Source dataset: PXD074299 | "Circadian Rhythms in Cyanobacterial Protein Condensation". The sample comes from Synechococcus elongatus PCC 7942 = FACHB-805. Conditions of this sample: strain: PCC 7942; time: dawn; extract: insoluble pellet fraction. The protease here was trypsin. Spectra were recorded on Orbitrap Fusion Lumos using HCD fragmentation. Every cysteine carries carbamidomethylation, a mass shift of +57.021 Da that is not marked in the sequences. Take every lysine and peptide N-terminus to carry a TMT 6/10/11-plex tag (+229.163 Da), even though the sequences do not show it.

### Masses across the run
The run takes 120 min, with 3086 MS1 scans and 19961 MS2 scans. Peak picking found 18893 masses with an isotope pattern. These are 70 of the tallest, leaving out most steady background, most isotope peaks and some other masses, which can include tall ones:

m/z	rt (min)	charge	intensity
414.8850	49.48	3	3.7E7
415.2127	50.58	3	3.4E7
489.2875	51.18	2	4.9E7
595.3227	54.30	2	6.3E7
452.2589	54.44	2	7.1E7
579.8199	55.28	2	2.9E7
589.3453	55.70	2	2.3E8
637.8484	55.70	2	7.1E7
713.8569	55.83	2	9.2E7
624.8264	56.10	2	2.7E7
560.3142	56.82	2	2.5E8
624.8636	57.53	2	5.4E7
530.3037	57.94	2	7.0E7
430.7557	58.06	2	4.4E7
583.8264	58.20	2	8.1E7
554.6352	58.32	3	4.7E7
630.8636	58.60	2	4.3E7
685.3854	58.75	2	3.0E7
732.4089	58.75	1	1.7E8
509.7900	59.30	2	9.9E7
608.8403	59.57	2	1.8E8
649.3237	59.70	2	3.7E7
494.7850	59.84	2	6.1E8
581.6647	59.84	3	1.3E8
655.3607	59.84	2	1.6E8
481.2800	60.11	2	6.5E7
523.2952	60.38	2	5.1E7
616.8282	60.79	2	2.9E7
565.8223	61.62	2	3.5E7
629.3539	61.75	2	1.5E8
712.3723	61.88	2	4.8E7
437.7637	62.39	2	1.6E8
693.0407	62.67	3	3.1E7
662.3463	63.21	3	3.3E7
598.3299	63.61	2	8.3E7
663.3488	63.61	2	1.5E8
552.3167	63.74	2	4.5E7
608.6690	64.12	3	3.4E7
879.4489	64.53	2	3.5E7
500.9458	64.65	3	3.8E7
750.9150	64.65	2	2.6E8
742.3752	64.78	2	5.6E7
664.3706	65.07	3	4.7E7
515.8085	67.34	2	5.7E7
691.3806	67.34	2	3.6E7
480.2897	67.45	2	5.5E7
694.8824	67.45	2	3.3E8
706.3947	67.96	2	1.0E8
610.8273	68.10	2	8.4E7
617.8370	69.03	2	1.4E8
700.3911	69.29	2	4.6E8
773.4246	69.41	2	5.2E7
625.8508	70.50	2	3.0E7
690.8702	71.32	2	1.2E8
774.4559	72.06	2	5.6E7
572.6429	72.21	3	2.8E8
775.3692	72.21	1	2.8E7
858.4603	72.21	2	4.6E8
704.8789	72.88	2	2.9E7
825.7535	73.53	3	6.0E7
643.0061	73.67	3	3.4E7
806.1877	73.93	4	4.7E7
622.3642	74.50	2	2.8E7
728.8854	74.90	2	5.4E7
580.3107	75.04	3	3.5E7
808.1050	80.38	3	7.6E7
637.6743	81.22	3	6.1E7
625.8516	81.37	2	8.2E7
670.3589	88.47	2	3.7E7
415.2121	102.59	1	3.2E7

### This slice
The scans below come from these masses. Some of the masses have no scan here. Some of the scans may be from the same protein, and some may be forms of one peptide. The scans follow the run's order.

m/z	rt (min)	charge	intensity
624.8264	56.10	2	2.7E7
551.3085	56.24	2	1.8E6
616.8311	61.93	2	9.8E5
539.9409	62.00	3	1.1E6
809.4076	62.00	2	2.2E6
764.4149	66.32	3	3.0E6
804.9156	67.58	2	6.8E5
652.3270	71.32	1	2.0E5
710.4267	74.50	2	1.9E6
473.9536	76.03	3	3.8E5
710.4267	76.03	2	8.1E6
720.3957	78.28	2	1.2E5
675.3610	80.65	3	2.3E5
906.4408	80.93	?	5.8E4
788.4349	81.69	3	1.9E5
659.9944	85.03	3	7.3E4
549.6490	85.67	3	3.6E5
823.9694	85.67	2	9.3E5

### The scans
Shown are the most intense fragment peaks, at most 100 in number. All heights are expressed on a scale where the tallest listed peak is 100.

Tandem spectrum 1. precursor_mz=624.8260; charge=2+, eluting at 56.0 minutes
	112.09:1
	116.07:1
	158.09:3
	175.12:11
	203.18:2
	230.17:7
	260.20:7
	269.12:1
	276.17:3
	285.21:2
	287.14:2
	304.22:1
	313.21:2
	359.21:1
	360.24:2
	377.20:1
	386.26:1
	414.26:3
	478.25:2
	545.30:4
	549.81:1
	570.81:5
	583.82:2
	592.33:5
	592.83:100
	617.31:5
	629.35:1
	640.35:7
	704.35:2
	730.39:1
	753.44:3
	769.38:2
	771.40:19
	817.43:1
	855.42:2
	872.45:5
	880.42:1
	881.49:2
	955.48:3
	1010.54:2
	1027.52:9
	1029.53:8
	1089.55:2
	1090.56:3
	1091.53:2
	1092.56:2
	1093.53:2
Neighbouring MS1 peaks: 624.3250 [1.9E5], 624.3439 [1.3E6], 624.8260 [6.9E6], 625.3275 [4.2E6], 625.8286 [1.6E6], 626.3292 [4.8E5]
Labelled peaks: 175.12 [y1+ +R], 545.30 [y4+ +LQE], 771.40 [y6+ +PE], 872.45 [y7+ +T], 377.20 [b1+ +M[Oxidation]], 478.25 [b2+ +T], 704.35 [b4+ +PE], 817.43 [b5+ +L], 158.09 [y1-NH3+], 287.14 [y2-NH3+], 855.42 [y7-NH3+], 414.26 [b2-CH4SO+], 640.35 [b4-CH4SO+], 753.44 [b5-CH4SO+], 881.49 [b6-CH4SO+], 1010.54 [b7-CH4SO+], 592.83 [prec-CH4SO++], 112.09 [Imm-R-NH3], 230.17 [intact tag]
Top hit: M[Oxidation]TPELQER (confident, 99%)
From: Glutaredoxin (Synpcc7942_1145, Q31P44)

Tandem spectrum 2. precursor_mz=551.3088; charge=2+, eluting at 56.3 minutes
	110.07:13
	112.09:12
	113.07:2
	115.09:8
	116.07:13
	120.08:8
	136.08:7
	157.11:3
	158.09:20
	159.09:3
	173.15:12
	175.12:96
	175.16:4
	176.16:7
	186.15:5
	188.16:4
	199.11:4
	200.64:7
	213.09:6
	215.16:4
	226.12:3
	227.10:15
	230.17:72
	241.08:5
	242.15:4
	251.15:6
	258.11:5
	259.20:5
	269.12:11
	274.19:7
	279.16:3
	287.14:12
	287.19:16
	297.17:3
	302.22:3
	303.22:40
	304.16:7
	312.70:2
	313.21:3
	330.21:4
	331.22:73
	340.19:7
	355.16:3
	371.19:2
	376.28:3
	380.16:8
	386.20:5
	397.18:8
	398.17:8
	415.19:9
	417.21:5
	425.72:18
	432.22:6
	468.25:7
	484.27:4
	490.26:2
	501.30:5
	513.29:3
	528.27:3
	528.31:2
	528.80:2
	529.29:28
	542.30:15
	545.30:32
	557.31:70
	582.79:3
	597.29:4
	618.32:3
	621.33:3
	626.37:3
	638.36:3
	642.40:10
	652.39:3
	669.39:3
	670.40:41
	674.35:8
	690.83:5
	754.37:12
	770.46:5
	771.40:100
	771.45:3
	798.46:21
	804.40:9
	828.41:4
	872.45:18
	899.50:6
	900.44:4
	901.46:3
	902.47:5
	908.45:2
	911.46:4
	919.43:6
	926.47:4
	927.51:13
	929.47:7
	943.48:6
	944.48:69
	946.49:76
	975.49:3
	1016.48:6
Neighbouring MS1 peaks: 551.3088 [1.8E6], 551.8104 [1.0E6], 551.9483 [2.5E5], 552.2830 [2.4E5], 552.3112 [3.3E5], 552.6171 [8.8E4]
Compared with scan 1, this peptide measures about 147.03 Da lighter. Recurring here: scan 1's y1+, y4+ and y6+. Shifted by that mass: scan 1's b2+ to 331.22 (b1+ here), b4+ to 557.31 (b3+ here), b5+ to 670.40 (b4+ here).
Labelled peaks: 175.12 [y1+ +R], 304.16 [y2+ +E], 432.22 [y3+ +Q], 545.30 [y4+ +L], 674.35 [y5+ +E], 771.40 [y6+ +P], 386.20 [y6++], 331.22 [b1+ +T], 557.31 [b3+ +PE], 670.40 [b4+ +L], 798.46 [b5+ +Q], 927.51 [b6+ +E], 157.11 [y1-H2O+], 158.09 [y1-NH3+], 287.14 [y2-NH3+], 415.19 [y3-NH3+], 528.27 [y4-NH3+], 754.37 [y6-NH3+], 652.39 [b4-H2O+], 303.22 [a1+], 642.40 [a4+], 770.46 [a5+], 899.50 [a6+], 542.30 [prec-H2O++], 199.11 [internal PE-CO], 227.10 [internal PE], 242.15 [internal LQ], 258.11 [internal QE], 340.19 [internal PEL], 371.19 [internal ELQ], 468.25 [internal PELQ], 597.29 [internal PELQE], 112.09 [Imm-R-NH3], 230.17 [intact tag], 771.45 [a5+ 13C]
Top hit: TPELQER (confident, 99%)
From: Glutaredoxin (Synpcc7942_1145, Q31P44)

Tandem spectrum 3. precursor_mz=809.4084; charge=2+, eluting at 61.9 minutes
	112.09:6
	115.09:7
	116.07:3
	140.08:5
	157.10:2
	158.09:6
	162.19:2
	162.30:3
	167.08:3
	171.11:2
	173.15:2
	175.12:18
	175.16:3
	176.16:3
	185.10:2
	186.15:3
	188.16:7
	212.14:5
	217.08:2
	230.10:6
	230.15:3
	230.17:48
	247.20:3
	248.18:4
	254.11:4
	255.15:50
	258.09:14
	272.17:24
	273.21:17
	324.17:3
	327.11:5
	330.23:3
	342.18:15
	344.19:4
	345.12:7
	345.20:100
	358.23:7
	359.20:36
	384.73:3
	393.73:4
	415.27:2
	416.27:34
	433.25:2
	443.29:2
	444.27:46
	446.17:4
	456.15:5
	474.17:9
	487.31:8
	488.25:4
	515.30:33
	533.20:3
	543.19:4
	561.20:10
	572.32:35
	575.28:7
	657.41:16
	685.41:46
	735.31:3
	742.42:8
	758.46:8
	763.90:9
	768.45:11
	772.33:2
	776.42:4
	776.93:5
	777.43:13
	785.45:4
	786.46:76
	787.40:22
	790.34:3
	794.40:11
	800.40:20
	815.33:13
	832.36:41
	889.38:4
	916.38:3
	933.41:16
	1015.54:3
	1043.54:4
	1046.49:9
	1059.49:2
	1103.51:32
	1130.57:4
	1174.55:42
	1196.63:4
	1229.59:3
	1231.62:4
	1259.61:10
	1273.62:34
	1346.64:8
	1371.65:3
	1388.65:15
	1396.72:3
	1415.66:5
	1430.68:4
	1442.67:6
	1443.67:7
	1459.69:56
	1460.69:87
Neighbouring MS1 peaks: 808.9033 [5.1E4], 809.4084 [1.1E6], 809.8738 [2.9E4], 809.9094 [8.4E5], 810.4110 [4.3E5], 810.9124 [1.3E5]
Labelled peaks: 175.12 [y1+ +R], 272.17 [y2+ +P], 359.20 [y3+ +S], 488.25 [y4+ +E], 575.28 [y5+ +S], 735.31 [y6+ +C], 832.36 [y7+ +P], 933.41 [y8+ +T], 1046.49 [y9+ +L], 1103.51 [y10+ +G], 1174.55 [y11+ +A], 1273.62 [y12+ +V], 345.20 [b1+ +D], 444.27 [b2+ +V], 515.30 [b3+ +A], 572.32 [b4+ +G], 685.41 [b5+ +L], 786.46 [b6+ +T], 1043.54 [b8+ +PC], 1130.57 [b9+ +S], 1259.61 [b10+ +E], 1346.64 [b11+ +S], 158.09 [y1-NH3+], 255.15 [y2-NH3+], 342.18 [y3-NH3+], 815.33 [y7-NH3+], 916.38 [y8-NH3+], 768.45 [b6-H2O+], 416.27 [a2+], 487.31 [a3+], 657.41 [a5+], 758.46 [a6+], 1015.54 [a8+], 1231.62 [a10+], 800.40 [prec-H2O++], 171.11 [internal VA], 217.08 [internal SE], 230.10 [internal PC-CO], 258.09 [internal PC], 327.11 [internal PCS-H2O], 345.12 [internal PCS], 446.17 [internal TPCS], 474.17 [internal PCSE], 561.20 [internal PCSES], 112.09 [Imm-R-NH3], 230.17 [intact tag]
Top hit: DVAGLTPCSESPR (confident, 99%)
From: Photosystem I reaction center subunit III (psaF, P31083)

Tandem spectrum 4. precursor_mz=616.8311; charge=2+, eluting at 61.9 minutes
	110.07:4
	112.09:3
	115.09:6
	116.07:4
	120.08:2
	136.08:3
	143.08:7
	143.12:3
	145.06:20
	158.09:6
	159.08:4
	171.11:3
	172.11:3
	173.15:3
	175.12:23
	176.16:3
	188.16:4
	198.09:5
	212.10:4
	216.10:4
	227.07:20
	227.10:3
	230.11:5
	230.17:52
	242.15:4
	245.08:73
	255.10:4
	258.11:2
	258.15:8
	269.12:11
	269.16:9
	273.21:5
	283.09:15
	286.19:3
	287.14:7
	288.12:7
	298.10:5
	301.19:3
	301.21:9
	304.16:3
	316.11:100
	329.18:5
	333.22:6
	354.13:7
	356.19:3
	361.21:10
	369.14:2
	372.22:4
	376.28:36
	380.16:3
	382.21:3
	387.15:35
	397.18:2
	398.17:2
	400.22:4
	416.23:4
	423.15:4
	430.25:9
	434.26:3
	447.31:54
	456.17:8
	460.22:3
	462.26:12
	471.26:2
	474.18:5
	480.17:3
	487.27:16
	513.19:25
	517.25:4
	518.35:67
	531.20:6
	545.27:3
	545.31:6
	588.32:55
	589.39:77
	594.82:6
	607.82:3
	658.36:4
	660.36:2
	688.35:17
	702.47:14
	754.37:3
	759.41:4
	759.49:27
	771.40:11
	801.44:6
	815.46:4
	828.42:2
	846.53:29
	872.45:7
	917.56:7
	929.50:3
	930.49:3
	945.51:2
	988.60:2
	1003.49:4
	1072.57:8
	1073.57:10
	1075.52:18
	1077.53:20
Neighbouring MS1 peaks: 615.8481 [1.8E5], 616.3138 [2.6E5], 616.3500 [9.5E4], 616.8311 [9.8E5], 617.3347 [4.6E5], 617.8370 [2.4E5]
Relative to scan 1, this peptide measures about 15.99 Da lighter. Shared peaks include that scan's y1+, y4+, y6+ and y7+. Moved by the same mass: that scan's b1+ to 361.21, b2+ to 462.26, b4+ to 688.35, b5+ to 801.44.
Labelled peaks: 175.12 [y1+ +R], 304.16 [y2+ +E], 545.31 [y4+ +LQ], 771.40 [y6+ +PE], 872.45 [y7+ +T], 361.21 [b1+ +M], 462.26 [b2+ +T], 688.35 [b4+ +PE], 801.44 [b5+ +L], 929.50 [b6+ +Q], 158.09 [y1-NH3+], 287.14 [y2-NH3+], 754.37 [y6-NH3+], 333.22 [a1+], 434.26 [a2+], 660.36 [a4+], 607.82 [prec-H2O++], 112.09 [Imm-R-NH3], 230.17 [intact tag]
Top hit: MTPELQER (probable, 90%)
From: Glutaredoxin (Synpcc7942_1145, Q31P44)

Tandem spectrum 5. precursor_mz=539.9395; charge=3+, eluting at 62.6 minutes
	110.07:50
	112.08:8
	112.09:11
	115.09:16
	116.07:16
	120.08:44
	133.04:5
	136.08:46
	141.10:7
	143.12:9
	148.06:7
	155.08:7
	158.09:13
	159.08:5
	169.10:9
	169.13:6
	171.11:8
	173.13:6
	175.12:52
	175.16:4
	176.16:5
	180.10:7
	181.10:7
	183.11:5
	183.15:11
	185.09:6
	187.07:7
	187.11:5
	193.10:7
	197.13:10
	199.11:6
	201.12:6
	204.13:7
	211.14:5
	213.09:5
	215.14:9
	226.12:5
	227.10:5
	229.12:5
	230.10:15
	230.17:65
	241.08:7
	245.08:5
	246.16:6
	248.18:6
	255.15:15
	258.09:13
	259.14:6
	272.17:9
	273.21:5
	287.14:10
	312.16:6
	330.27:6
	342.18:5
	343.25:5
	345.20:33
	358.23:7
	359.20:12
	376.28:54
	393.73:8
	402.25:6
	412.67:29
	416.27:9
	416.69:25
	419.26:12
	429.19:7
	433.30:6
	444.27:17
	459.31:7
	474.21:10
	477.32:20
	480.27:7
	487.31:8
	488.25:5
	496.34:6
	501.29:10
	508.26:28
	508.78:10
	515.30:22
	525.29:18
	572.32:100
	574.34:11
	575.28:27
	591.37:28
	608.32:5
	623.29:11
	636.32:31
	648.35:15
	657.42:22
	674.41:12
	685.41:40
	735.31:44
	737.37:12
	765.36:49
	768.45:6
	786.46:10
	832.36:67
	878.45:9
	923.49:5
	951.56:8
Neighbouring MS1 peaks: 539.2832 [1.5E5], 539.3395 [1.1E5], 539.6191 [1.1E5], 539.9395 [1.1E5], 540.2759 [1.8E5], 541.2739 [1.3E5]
The same neutral mass as scan 3, at another charge. Recurring here: that scan's b6+, y1+, y2+, y3+, y4+, y5+, y6+ and y7+.
Labelled peaks: 175.12 [y1+ +R], 272.17 [y2+ +P], 359.20 [y3+ +S], 488.25 [y4+ +E], 575.28 [y5+ +S], 735.31 [y6+ +C], 832.36 [y7+ +P], 416.69 [y7++], 345.20 [b1+ +D], 444.27 [b2+ +V], 515.30 [b3+ +A], 572.32 [b4+ +G], 685.41 [b5+ +L], 786.46 [b6+ +T], 158.09 [y1-NH3+], 255.15 [y2-NH3+], 342.18 [y3-NH3+], 768.45 [b6-H2O+], 416.27 [a2+], 487.31 [a3+], 657.42 [a5+], 112.09 [Imm-R-NH3], 133.04 [Imm-C(cam)], 230.17 [intact tag]
Top hit: DVAGLTPCSESPR (confident, 99%)
From: Photosystem I reaction center subunit III (psaF, P31083)

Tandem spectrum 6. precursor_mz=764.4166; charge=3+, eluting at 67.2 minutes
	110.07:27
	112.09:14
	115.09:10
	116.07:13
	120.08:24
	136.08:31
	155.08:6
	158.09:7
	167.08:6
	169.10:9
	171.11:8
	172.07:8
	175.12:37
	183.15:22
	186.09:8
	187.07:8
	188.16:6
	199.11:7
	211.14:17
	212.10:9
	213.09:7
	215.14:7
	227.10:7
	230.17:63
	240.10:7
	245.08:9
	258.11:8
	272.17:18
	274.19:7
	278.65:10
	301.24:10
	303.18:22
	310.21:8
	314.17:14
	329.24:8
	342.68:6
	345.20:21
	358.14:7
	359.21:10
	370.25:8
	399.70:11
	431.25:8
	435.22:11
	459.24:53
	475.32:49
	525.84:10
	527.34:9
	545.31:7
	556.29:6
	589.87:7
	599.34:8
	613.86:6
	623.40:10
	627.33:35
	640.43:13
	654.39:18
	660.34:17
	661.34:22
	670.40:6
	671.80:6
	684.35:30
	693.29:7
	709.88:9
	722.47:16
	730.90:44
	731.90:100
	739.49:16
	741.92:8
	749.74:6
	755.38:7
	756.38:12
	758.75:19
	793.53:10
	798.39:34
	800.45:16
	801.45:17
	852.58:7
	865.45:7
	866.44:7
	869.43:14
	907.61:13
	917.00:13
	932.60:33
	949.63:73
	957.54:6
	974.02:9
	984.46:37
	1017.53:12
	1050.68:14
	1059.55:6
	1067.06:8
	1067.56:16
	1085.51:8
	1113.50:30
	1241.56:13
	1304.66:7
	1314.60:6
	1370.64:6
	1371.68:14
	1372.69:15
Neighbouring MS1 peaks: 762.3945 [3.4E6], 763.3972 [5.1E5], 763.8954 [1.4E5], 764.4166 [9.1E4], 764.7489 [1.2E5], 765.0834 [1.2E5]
Labelled peaks: 175.12 [y1+ +R], 272.17 [y2+ +P], 527.34 [y4+ +VR], 640.43 [y5+ +L], 739.49 [y6+ +V], 370.25 [y6++], 852.58 [y7+ +I], 949.63 [y8+ +P], 475.32 [y8++], 1050.68 [y9+ +T], 525.84 [y9++], 589.87 [y10++ +Q], 654.39 [y11++ +E], 917.00 [y17++], 974.02 [y18++ +N], 345.20 [b1+ +D], 459.24 [b2+ +N], 556.29 [b3+ +P], 627.33 [b4+ +A], 684.35 [b5+ +G], 798.39 [b6+ +N], 869.43 [b7+ +A], 984.46 [b8+ +D], 1113.50 [b9+ +E], 1241.56 [b10+ +Q], 158.09 [y1-NH3+], 623.40 [y5-NH3+], 722.47 [y6-NH3+], 932.60 [y8-NH3+], 431.25 [a2+], 599.34 [a4+], 1085.51 [a9+], 758.75 [prec-NH3+++], 169.10 [internal PA], 171.11 [internal TP-CO], 172.07 [internal GN], 183.15 [internal PI-CO], 186.09 [internal NA], 187.07 [internal AD], 199.11 [internal TP], 211.14 [internal PI], 212.10 [internal NP], 240.10 [internal EQ-H2O], 245.08 [internal DE], 258.11 [internal EQ], 310.21 [internal PIV], 358.14 [internal GNAD], 112.09 [Imm-R-NH3], 230.17 [intact tag]
Top hit: DNPAGNADEQTPIVLVRPR (confident, 99%)
From: F420-0:Gamma-glutamyl ligase (Synpcc7942_2400, Q31KI9)

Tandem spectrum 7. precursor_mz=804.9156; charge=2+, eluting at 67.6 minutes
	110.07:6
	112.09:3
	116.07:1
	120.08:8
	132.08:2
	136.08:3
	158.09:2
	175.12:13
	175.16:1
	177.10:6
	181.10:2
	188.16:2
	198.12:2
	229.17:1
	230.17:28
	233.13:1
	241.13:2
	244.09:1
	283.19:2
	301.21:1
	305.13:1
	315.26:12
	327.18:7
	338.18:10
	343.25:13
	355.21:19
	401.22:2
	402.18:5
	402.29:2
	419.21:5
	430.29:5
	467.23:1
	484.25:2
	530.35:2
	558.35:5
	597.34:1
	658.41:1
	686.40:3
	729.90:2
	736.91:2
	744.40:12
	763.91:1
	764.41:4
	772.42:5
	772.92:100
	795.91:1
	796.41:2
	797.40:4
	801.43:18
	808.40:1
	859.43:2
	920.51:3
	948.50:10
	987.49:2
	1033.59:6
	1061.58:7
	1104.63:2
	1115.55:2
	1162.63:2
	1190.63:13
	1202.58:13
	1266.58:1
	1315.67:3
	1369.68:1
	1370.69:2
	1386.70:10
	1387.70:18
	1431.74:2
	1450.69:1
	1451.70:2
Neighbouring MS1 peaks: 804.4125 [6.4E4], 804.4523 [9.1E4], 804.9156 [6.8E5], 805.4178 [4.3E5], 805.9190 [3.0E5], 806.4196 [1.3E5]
Labelled peaks: 175.12 [y1+ +R], 419.21 [y3+ +PM[Oxidation]], 808.40 [y6+ +FIE], 1266.58 [y10+], 343.25 [b1+ +I], 430.29 [b2+ +S], 558.35 [b3+ +Q], 686.40 [b4+ +Q], 801.43 [b5+ +D], 948.50 [b6+ +F], 1061.58 [b7+ +I], 1190.63 [b8+ +E], 158.09 [y1-NH3+], 305.13 [y2-NH3+], 355.21 [y3-CH4SO+], 402.18 [y3-NH3+], 484.25 [y4-CH4SO+], 597.34 [y5-CH4SO+], 744.40 [y6-CH4SO+], 859.43 [y7-CH4SO+], 987.49 [y8-CH4SO+], 1115.55 [y9-CH4SO+], 1202.58 [y10-CH4SO+], 315.26 [a1+], 402.29 [a2+], 530.35 [a3+], 658.41 [a4+], 920.51 [a6+], 1033.59 [a7+], 1162.63 [a8+], 772.92 [prec-CH4SO++], 795.91 [prec-H2O++], 796.41 [prec-NH3++], 112.09 [Imm-R-NH3], 120.08 [Imm-F], 230.17 [intact tag]
Top hit: ISQQDFIEPM[Oxidation]R (confident, 99%)
From: Trk system potassium uptake protein TrkA (Synpcc7942_1265, Q31NS4)

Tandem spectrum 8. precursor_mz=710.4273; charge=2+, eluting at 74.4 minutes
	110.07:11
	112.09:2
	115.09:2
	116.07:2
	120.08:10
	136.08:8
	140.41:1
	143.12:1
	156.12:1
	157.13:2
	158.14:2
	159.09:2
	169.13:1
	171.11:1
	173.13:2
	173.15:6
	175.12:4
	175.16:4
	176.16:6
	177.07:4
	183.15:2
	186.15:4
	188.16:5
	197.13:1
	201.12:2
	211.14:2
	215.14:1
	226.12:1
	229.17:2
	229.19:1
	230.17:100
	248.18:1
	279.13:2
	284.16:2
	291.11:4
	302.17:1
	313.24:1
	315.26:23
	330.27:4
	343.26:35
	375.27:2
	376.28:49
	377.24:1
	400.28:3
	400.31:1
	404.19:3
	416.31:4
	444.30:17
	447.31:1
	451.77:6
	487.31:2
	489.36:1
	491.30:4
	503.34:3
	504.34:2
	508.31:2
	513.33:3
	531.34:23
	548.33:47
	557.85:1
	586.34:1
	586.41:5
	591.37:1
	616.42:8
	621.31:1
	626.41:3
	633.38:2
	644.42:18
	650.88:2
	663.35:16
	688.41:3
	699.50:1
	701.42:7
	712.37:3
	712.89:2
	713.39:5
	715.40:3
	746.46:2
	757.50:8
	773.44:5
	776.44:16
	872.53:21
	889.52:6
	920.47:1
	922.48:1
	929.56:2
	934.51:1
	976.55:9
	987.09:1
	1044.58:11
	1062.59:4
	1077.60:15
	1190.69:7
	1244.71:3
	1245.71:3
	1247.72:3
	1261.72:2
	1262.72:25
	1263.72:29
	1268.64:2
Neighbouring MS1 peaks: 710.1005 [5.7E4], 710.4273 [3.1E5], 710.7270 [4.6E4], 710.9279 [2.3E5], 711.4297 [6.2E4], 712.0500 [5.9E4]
Labelled peaks: 376.28 [y1+ +K], 491.30 [y2+ +D], 548.33 [y3+ +G], 663.35 [y4+ +N[Deamidated]], 776.44 [y5+ +I], 889.52 [y6+ +I], 976.55 [y7+ +S], 1077.60 [y8+ +T], 343.26 [b1+ +L], 444.30 [b2+ +T], 531.34 [b3+ +S], 644.42 [b4+ +I], 757.50 [b5+ +I], 872.53 [b6+ +N[Deamidated]], 929.56 [b7+ +G], 1044.58 [b8+ +D], 513.33 [b3-H2O+], 626.41 [b4-H2O+], 315.26 [a1+], 416.31 [a2+], 503.34 [a3+], 616.42 [a4+], 701.42 [prec-H2O++], 173.13 [internal SI-CO], 201.12 [internal SI], 284.16 [internal TSI-H2O], 302.17 [internal TSI], 230.17 [intact tag]
Top hit: LTSIIN[Deamidated]GDK (confident, 99%)
From: Glutaredoxin (Synpcc7942_1145, Q31P44)

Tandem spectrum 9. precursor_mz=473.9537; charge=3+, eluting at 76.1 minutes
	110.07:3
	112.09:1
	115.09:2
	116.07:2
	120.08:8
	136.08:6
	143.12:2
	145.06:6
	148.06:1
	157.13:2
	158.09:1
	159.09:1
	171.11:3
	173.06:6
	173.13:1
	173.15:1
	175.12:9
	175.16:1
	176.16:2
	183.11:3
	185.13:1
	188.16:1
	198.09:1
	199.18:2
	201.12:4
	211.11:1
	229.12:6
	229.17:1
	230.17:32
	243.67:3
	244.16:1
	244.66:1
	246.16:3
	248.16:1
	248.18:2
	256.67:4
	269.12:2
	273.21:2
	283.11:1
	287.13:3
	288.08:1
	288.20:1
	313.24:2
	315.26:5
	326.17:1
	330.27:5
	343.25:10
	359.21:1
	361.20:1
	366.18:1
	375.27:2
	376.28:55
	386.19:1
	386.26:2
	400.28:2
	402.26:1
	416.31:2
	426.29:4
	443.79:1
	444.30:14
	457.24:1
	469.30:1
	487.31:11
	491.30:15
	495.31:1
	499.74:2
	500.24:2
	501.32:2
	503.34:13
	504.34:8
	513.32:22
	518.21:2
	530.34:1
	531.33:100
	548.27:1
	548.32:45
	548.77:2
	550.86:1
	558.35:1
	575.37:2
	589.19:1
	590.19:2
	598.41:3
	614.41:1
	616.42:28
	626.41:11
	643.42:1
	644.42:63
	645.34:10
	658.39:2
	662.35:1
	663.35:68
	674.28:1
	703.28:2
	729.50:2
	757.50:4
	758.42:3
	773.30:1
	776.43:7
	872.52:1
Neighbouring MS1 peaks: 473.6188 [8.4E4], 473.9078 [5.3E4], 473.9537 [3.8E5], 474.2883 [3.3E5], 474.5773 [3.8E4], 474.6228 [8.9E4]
The same neutral mass as scan 8, at another charge, but 2 min later. Shared peaks include that scan's b4+, b5+, b6+, y1+, y2+, y3+, y4+ and y5+.
Labelled peaks: 376.28 [y1+ +K], 491.30 [y2+ +D], 246.16 [y2++], 548.32 [y3+ +G], 663.35 [y4+ +N[Deamidated]], 776.43 [y5+ +I], 343.25 [b1+ +L], 444.30 [b2+ +T], 531.33 [b3+ +S], 644.42 [b4+ +I], 757.50 [b5+ +I], 872.52 [b6+ +N[Deamidated]], 645.34 [y4-H2O+], 758.42 [y5-H2O+], 426.29 [b2-H2O+], 513.32 [b3-H2O+], 626.41 [b4-H2O+], 315.26 [a1+], 416.31 [a2+], 503.34 [a3+], 616.42 [a4+], 729.50 [a5+], 145.06 [internal N[Deamidated]G-CO], 173.06 [internal N[Deamidated]G], 173.13 [internal SI-CO], 183.11 [internal SI-H2O], 201.12 [internal SI], 229.12 [internal IN[Deamidated]], 288.08 [internal N[Deamidated]GD], 230.17 [intact tag], 504.34 [a3+ 13C]
Top hit: LTSIIN[Deamidated]GDK (confident, 99%)
From: Glutaredoxin (Synpcc7942_1145, Q31P44)

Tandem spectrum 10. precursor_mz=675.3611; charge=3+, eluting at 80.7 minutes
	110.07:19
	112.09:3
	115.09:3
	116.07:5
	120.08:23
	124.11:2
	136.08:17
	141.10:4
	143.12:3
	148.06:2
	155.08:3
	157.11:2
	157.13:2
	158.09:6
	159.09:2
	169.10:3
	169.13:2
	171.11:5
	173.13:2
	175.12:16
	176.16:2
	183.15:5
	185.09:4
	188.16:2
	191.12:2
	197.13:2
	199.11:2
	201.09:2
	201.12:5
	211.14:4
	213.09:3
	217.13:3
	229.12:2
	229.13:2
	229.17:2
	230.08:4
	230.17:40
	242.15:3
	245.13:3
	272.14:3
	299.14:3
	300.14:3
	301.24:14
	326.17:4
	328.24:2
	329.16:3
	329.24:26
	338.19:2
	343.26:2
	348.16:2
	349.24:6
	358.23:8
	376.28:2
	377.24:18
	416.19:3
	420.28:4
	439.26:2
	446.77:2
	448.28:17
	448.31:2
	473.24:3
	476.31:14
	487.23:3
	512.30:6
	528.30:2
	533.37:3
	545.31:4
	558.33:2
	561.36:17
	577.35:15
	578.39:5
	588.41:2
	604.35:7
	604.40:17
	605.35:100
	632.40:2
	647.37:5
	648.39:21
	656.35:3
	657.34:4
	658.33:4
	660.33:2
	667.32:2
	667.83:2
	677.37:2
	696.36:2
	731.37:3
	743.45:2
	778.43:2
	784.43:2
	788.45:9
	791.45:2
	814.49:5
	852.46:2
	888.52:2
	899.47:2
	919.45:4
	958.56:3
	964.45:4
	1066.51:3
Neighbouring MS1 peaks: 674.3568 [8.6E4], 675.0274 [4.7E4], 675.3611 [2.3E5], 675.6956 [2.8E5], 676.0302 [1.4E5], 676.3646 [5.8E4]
Labelled peaks: 175.12 [y1+ +R], 545.31 [y5+], 660.33 [y6+ +D], 731.37 [y7+ +A], 919.45 [y9+ +ST], 1066.51 [y10+ +F], 358.23 [b1+ +Q], 512.30 [b3+ +PG], 788.45 [b5+ +YL], 958.56 [b7+ +VA], 157.11 [y1-H2O+], 158.09 [y1-NH3+], 229.13 [y2-NH3+], 658.33 [b4-NH3+], 112.09 [Imm-R-NH3], 120.08 [Imm-F], 136.08 [Imm-Y], 230.17 [intact tag]
Top hit: QPGYLVAFSTADGELAR (confident, 99%)
From: DUF3352 domain-containing protein (Synpcc7942_0614, Q31QM3)

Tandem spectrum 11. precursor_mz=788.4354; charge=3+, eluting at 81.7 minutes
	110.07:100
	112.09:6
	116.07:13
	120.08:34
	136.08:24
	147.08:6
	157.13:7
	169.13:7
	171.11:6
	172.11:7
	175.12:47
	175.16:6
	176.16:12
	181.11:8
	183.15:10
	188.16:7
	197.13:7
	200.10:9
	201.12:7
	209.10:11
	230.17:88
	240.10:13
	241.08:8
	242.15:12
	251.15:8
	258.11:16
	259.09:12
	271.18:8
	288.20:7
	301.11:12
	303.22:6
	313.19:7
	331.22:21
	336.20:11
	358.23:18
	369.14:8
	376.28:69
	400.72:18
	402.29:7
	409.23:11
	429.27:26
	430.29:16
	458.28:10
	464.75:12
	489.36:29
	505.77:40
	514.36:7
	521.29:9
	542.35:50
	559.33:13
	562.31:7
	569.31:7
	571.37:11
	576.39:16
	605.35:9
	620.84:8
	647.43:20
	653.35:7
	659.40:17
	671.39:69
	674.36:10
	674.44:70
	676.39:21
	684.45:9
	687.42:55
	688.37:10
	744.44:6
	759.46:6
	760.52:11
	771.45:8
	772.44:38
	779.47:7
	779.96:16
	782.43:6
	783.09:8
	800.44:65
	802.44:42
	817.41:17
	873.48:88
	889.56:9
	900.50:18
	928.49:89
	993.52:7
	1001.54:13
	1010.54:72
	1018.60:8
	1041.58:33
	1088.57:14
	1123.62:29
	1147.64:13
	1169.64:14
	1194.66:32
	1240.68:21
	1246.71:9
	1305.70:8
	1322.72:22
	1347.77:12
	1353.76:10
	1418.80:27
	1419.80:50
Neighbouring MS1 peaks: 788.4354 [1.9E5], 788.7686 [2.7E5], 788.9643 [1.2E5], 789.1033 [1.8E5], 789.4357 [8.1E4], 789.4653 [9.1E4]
Labelled peaks: 175.12 [y1+ +R], 288.20 [y2+ +L], 687.42 [y6+], 802.44 [y7+ +N[Deamidated]], 873.48 [y8+ +A], 1010.54 [y9+ +H], 505.77 [y9++], 1123.62 [y10+ +L], 562.31 [y10++], 1194.66 [y11+ +A], 1322.72 [y12+ +Q], 782.43 [y14++ +QI], 358.23 [b1+ +Q], 429.27 [b2+ +A], 542.35 [b3+ +I], 671.39 [b4+ +E], 800.44 [b5+ +E], 928.49 [b6+ +Q], 1041.58 [b7+ +I], 1169.64 [b8+ +Q], 1240.68 [b9+ +A], 1353.76 [b10+ +L], 271.18 [y2-NH3+], 1305.70 [y12-NH3+], 653.35 [y12-NH3++], 514.36 [a3+], 772.44 [a5+], 900.50 [a6+], 172.11 [internal QA-CO], 181.11 [internal HA-CO], 200.10 [internal QA], 209.10 [internal HA], 240.10 [internal EQ-H2O], 241.08 [internal EE-H2O], 242.15 [internal QI], 251.15 [internal LH], 258.11 [internal EQ], 259.09 [internal EE], 301.11 [internal N[Deamidated]GQ], 313.19 [internal IQA], 110.07 [Imm-H], 112.09 [Imm-R-NH3], 230.17 [intact tag]
Top hit: QAIEEQIQALHAN[Deamidated]GQTLLR (confident, 99%)
From: Chaperone protein ClpB 2 (clpB2, O34209)

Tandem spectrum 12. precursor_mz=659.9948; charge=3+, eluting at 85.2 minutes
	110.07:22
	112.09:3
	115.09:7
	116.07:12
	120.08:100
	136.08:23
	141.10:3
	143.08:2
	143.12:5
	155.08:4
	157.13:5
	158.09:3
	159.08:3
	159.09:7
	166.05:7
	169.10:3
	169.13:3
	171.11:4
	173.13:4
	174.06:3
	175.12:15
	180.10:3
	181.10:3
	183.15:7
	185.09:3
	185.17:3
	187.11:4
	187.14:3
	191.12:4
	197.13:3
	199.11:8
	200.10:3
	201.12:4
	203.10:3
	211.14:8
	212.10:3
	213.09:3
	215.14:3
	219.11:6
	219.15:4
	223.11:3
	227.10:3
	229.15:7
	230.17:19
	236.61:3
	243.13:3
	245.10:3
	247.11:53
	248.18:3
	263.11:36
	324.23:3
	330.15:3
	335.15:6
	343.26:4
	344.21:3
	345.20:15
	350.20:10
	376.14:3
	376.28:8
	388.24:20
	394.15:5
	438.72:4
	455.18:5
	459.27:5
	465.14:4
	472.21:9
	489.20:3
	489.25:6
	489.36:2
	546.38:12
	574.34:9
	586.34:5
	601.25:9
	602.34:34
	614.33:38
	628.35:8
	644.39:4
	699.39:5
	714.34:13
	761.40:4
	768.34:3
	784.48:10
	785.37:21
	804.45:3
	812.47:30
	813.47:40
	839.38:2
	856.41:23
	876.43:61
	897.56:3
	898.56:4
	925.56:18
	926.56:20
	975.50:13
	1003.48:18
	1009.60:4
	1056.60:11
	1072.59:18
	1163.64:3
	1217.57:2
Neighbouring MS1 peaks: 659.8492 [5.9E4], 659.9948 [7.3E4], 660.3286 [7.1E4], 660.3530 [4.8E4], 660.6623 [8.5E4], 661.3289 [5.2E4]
Labelled peaks: 175.12 [y1+ +R], 335.15 [y2+ +C], 472.21 [y3+ +H], 236.61 [y3++], 601.25 [y4+ +E], 714.34 [y5+ +L], 785.37 [y6+ +A], 856.41 [y7+ +A], 1003.48 [y8+ +F], 1217.57 [y10+ +DV], 388.24 [b2+ +GT], 614.33 [b4+ +PE], 761.40 [b5+ +F], 876.43 [b6+ +D], 975.50 [b7+ +V], 158.09 [y1-NH3+], 455.18 [y3-NH3+], 768.34 [y6-NH3+], 839.38 [y7-NH3+], 586.34 [a4+], 489.20 [internal PEFD], 110.07 [Imm-H], 112.09 [Imm-R-NH3], 120.08 [Imm-F], 230.17 [intact tag]
Top hit: GTPEFDVFAALEHCR (confident, 99%)
From: Single-stranded-DNA-specific exonuclease RecJ (Synpcc7942_1886, Q31M03)

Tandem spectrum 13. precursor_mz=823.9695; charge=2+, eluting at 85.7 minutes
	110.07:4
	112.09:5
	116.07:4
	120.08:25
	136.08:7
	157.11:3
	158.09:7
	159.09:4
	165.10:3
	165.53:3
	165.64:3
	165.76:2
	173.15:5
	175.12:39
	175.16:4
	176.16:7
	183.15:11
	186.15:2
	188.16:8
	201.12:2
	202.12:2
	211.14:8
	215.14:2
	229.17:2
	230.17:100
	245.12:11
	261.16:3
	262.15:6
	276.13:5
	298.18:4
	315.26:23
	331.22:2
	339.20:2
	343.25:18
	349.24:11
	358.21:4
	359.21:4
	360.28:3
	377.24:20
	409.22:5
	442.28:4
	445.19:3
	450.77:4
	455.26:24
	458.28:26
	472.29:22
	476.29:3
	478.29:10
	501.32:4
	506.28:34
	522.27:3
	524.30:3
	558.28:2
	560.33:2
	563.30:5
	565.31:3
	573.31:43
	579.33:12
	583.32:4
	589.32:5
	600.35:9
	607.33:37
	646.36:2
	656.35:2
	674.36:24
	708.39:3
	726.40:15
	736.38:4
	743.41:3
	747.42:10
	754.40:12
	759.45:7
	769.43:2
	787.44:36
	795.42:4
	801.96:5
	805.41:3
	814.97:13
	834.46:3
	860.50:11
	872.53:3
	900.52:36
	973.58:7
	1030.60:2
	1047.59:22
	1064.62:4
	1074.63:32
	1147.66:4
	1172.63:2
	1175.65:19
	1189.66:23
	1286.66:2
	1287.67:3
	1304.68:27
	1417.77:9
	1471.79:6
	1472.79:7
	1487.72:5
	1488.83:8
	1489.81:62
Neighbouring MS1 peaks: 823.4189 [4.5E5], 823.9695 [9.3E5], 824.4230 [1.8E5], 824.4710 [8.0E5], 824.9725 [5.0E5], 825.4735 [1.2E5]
Labelled peaks: 175.12 [y1+ +R], 262.15 [y2+ +S], 472.29 [y4+ +PL], 600.35 [y5+ +Q], 747.42 [y6+ +F], 860.50 [y7+ +L], 973.58 [y8+ +I], 1074.63 [y9+ +T], 1189.66 [y10+ +D], 1304.68 [y11+ +D], 343.25 [b1+ +I], 458.28 [b2+ +D], 573.31 [b3+ +D], 674.36 [b4+ +T], 787.44 [b5+ +I], 900.52 [b6+ +L], 1047.59 [b7+ +F], 1175.65 [b8+ +Q], 157.11 [y1-H2O+], 158.09 [y1-NH3+], 245.12 [y2-NH3+], 358.21 [y3-NH3+], 455.26 [y4-NH3+], 583.32 [y5-NH3+], 478.29 [y8-H2O++], 1172.63 [y10-NH3+], 1287.67 [y11-NH3+], 656.35 [b4-H2O+], 769.43 [b5-H2O+], 315.26 [a1+], 646.36 [a4+], 759.45 [a5+], 872.53 [a6+], 1147.66 [a8+], 814.97 [prec-H2O++], 183.15 [internal PL-CO], 201.12 [internal LS], 211.14 [internal PL], 215.14 [internal TI], 261.16 [internal LF], 276.13 [internal FQ], 298.18 [internal PLS], 339.20 [internal QPL], 445.19 [internal DDTI], 112.09 [Imm-R-NH3], 120.08 [Imm-F], 230.17 [intact tag]
Top hit: IDDTILFQPLSR (confident, 99%)
From: Chaperone protein ClpB 2 (clpB2, O34209)

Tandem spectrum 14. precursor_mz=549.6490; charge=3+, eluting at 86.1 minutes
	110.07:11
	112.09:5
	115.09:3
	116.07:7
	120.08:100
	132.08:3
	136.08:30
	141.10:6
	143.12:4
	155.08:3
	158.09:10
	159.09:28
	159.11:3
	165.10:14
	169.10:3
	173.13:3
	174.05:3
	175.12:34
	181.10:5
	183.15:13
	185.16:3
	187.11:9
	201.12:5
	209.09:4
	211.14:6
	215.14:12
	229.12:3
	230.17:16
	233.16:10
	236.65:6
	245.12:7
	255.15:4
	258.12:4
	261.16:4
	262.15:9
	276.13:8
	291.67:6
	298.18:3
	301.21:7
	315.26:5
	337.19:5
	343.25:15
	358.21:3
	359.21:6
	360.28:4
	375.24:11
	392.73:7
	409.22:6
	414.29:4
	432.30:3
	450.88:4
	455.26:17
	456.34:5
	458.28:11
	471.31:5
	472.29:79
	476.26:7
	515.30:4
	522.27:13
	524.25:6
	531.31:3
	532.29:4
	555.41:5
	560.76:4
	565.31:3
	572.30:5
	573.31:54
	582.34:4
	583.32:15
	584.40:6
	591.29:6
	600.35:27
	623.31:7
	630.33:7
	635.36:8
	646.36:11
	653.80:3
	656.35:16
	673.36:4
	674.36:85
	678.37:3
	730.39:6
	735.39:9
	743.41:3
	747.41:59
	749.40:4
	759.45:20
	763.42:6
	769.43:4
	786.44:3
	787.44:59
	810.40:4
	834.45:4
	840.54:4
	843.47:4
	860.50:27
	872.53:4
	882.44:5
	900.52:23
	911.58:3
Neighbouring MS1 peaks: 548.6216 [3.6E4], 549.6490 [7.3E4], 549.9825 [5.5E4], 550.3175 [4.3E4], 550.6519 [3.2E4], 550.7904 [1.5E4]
Same neutral mass as scan 13, in a different charge state and at about the same time. Shared peaks include scan 13's b5+, b6+, y1+, y2+, y4+, y5+, y6+ and y7+.
Labelled peaks: 175.12 [y1+ +R], 262.15 [y2+ +S], 375.24 [y3+ +L], 472.29 [y4+ +P], 236.65 [y4++], 600.35 [y5+ +Q], 747.41 [y6+ +F], 860.50 [y7+ +L], 343.25 [b1+ +I], 458.28 [b2+ +D], 573.31 [b3+ +D], 674.36 [b4+ +T], 787.44 [b5+ +I], 900.52 [b6+ +L], 158.09 [y1-NH3+], 245.12 [y2-NH3+], 358.21 [y3-NH3+], 455.26 [y4-NH3+], 582.34 [y5-H2O+], 583.32 [y5-NH3+], 291.67 [y5-H2O++], 730.39 [y6-NH3+], 843.47 [y7-NH3+], 656.35 [b4-H2O+], 769.43 [b5-H2O+], 315.26 [a1+], 646.36 [a4+], 759.45 [a5+], 872.53 [a6+], 173.13 [internal LS-CO], 183.15 [internal PL-CO], 201.12 [internal LS], 211.14 [internal PL], 215.14 [internal TI], 233.16 [internal LF-CO], 261.16 [internal LF], 276.13 [internal FQ], 298.18 [internal PLS], 112.09 [Imm-R-NH3], 120.08 [Imm-F], 230.17 [intact tag]
Top hit: IDDTILFQPLSR (confident, 99%)
From: Chaperone protein ClpB 2 (clpB2, O34209)

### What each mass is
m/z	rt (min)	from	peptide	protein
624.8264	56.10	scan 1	M[Oxidation]TPELQER	Glutaredoxin (Q31P44)
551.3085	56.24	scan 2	TPELQER	Glutaredoxin (Q31P44)
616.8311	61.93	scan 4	MTPELQER	Glutaredoxin (Q31P44)
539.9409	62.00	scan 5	DVAGLTPCSESPR	psaF
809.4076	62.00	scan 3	DVAGLTPCSESPR	psaF
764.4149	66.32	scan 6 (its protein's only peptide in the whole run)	DNPAGNADEQTPIVLVRPR	F420-0:Gamma-glutamyl ligase (Q31KI9) (rests on one peptide)
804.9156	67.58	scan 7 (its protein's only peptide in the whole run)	ISQQDFIEPM[Oxidation]R	Trk system potassium uptake protein TrkA (Q31NS4) (rests on one peptide)
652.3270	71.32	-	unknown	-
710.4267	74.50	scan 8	LTSIIN[Deamidated]GDK	Glutaredoxin (Q31P44)
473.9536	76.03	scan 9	LTSIIN[Deamidated]GDK	Glutaredoxin (Q31P44)
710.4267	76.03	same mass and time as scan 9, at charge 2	LTSIIN[Deamidated]GDK	Glutaredoxin (Q31P44)
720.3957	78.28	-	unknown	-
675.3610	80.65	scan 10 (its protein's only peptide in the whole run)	QPGYLVAFSTADGELAR	DUF3352 domain-containing protein (Q31QM3) (rests on one peptide)
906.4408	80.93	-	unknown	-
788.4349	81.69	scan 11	QAIEEQIQALHAN[Deamidated]GQTLLR	clpB2
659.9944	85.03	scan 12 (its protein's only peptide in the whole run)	GTPEFDVFAALEHCR	Single-stranded-DNA-specific exonuclease RecJ (Q31M03) (rests on one peptide)
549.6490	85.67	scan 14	IDDTILFQPLSR	clpB2
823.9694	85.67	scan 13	IDDTILFQPLSR	clpB2

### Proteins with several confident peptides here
- Scans 1, 2, 4, 8 and 9: 3 peptides of Glutaredoxin (Synpcc7942_1145, Q31P44). These scans cover residues 2-18 of its 108 residues.
- Scans 11, 13 and 14: 2 peptides of Chaperone protein ClpB 2 (clpB2, O34209). These scans cover residues 522-540 and 770-781 of its 895 residues.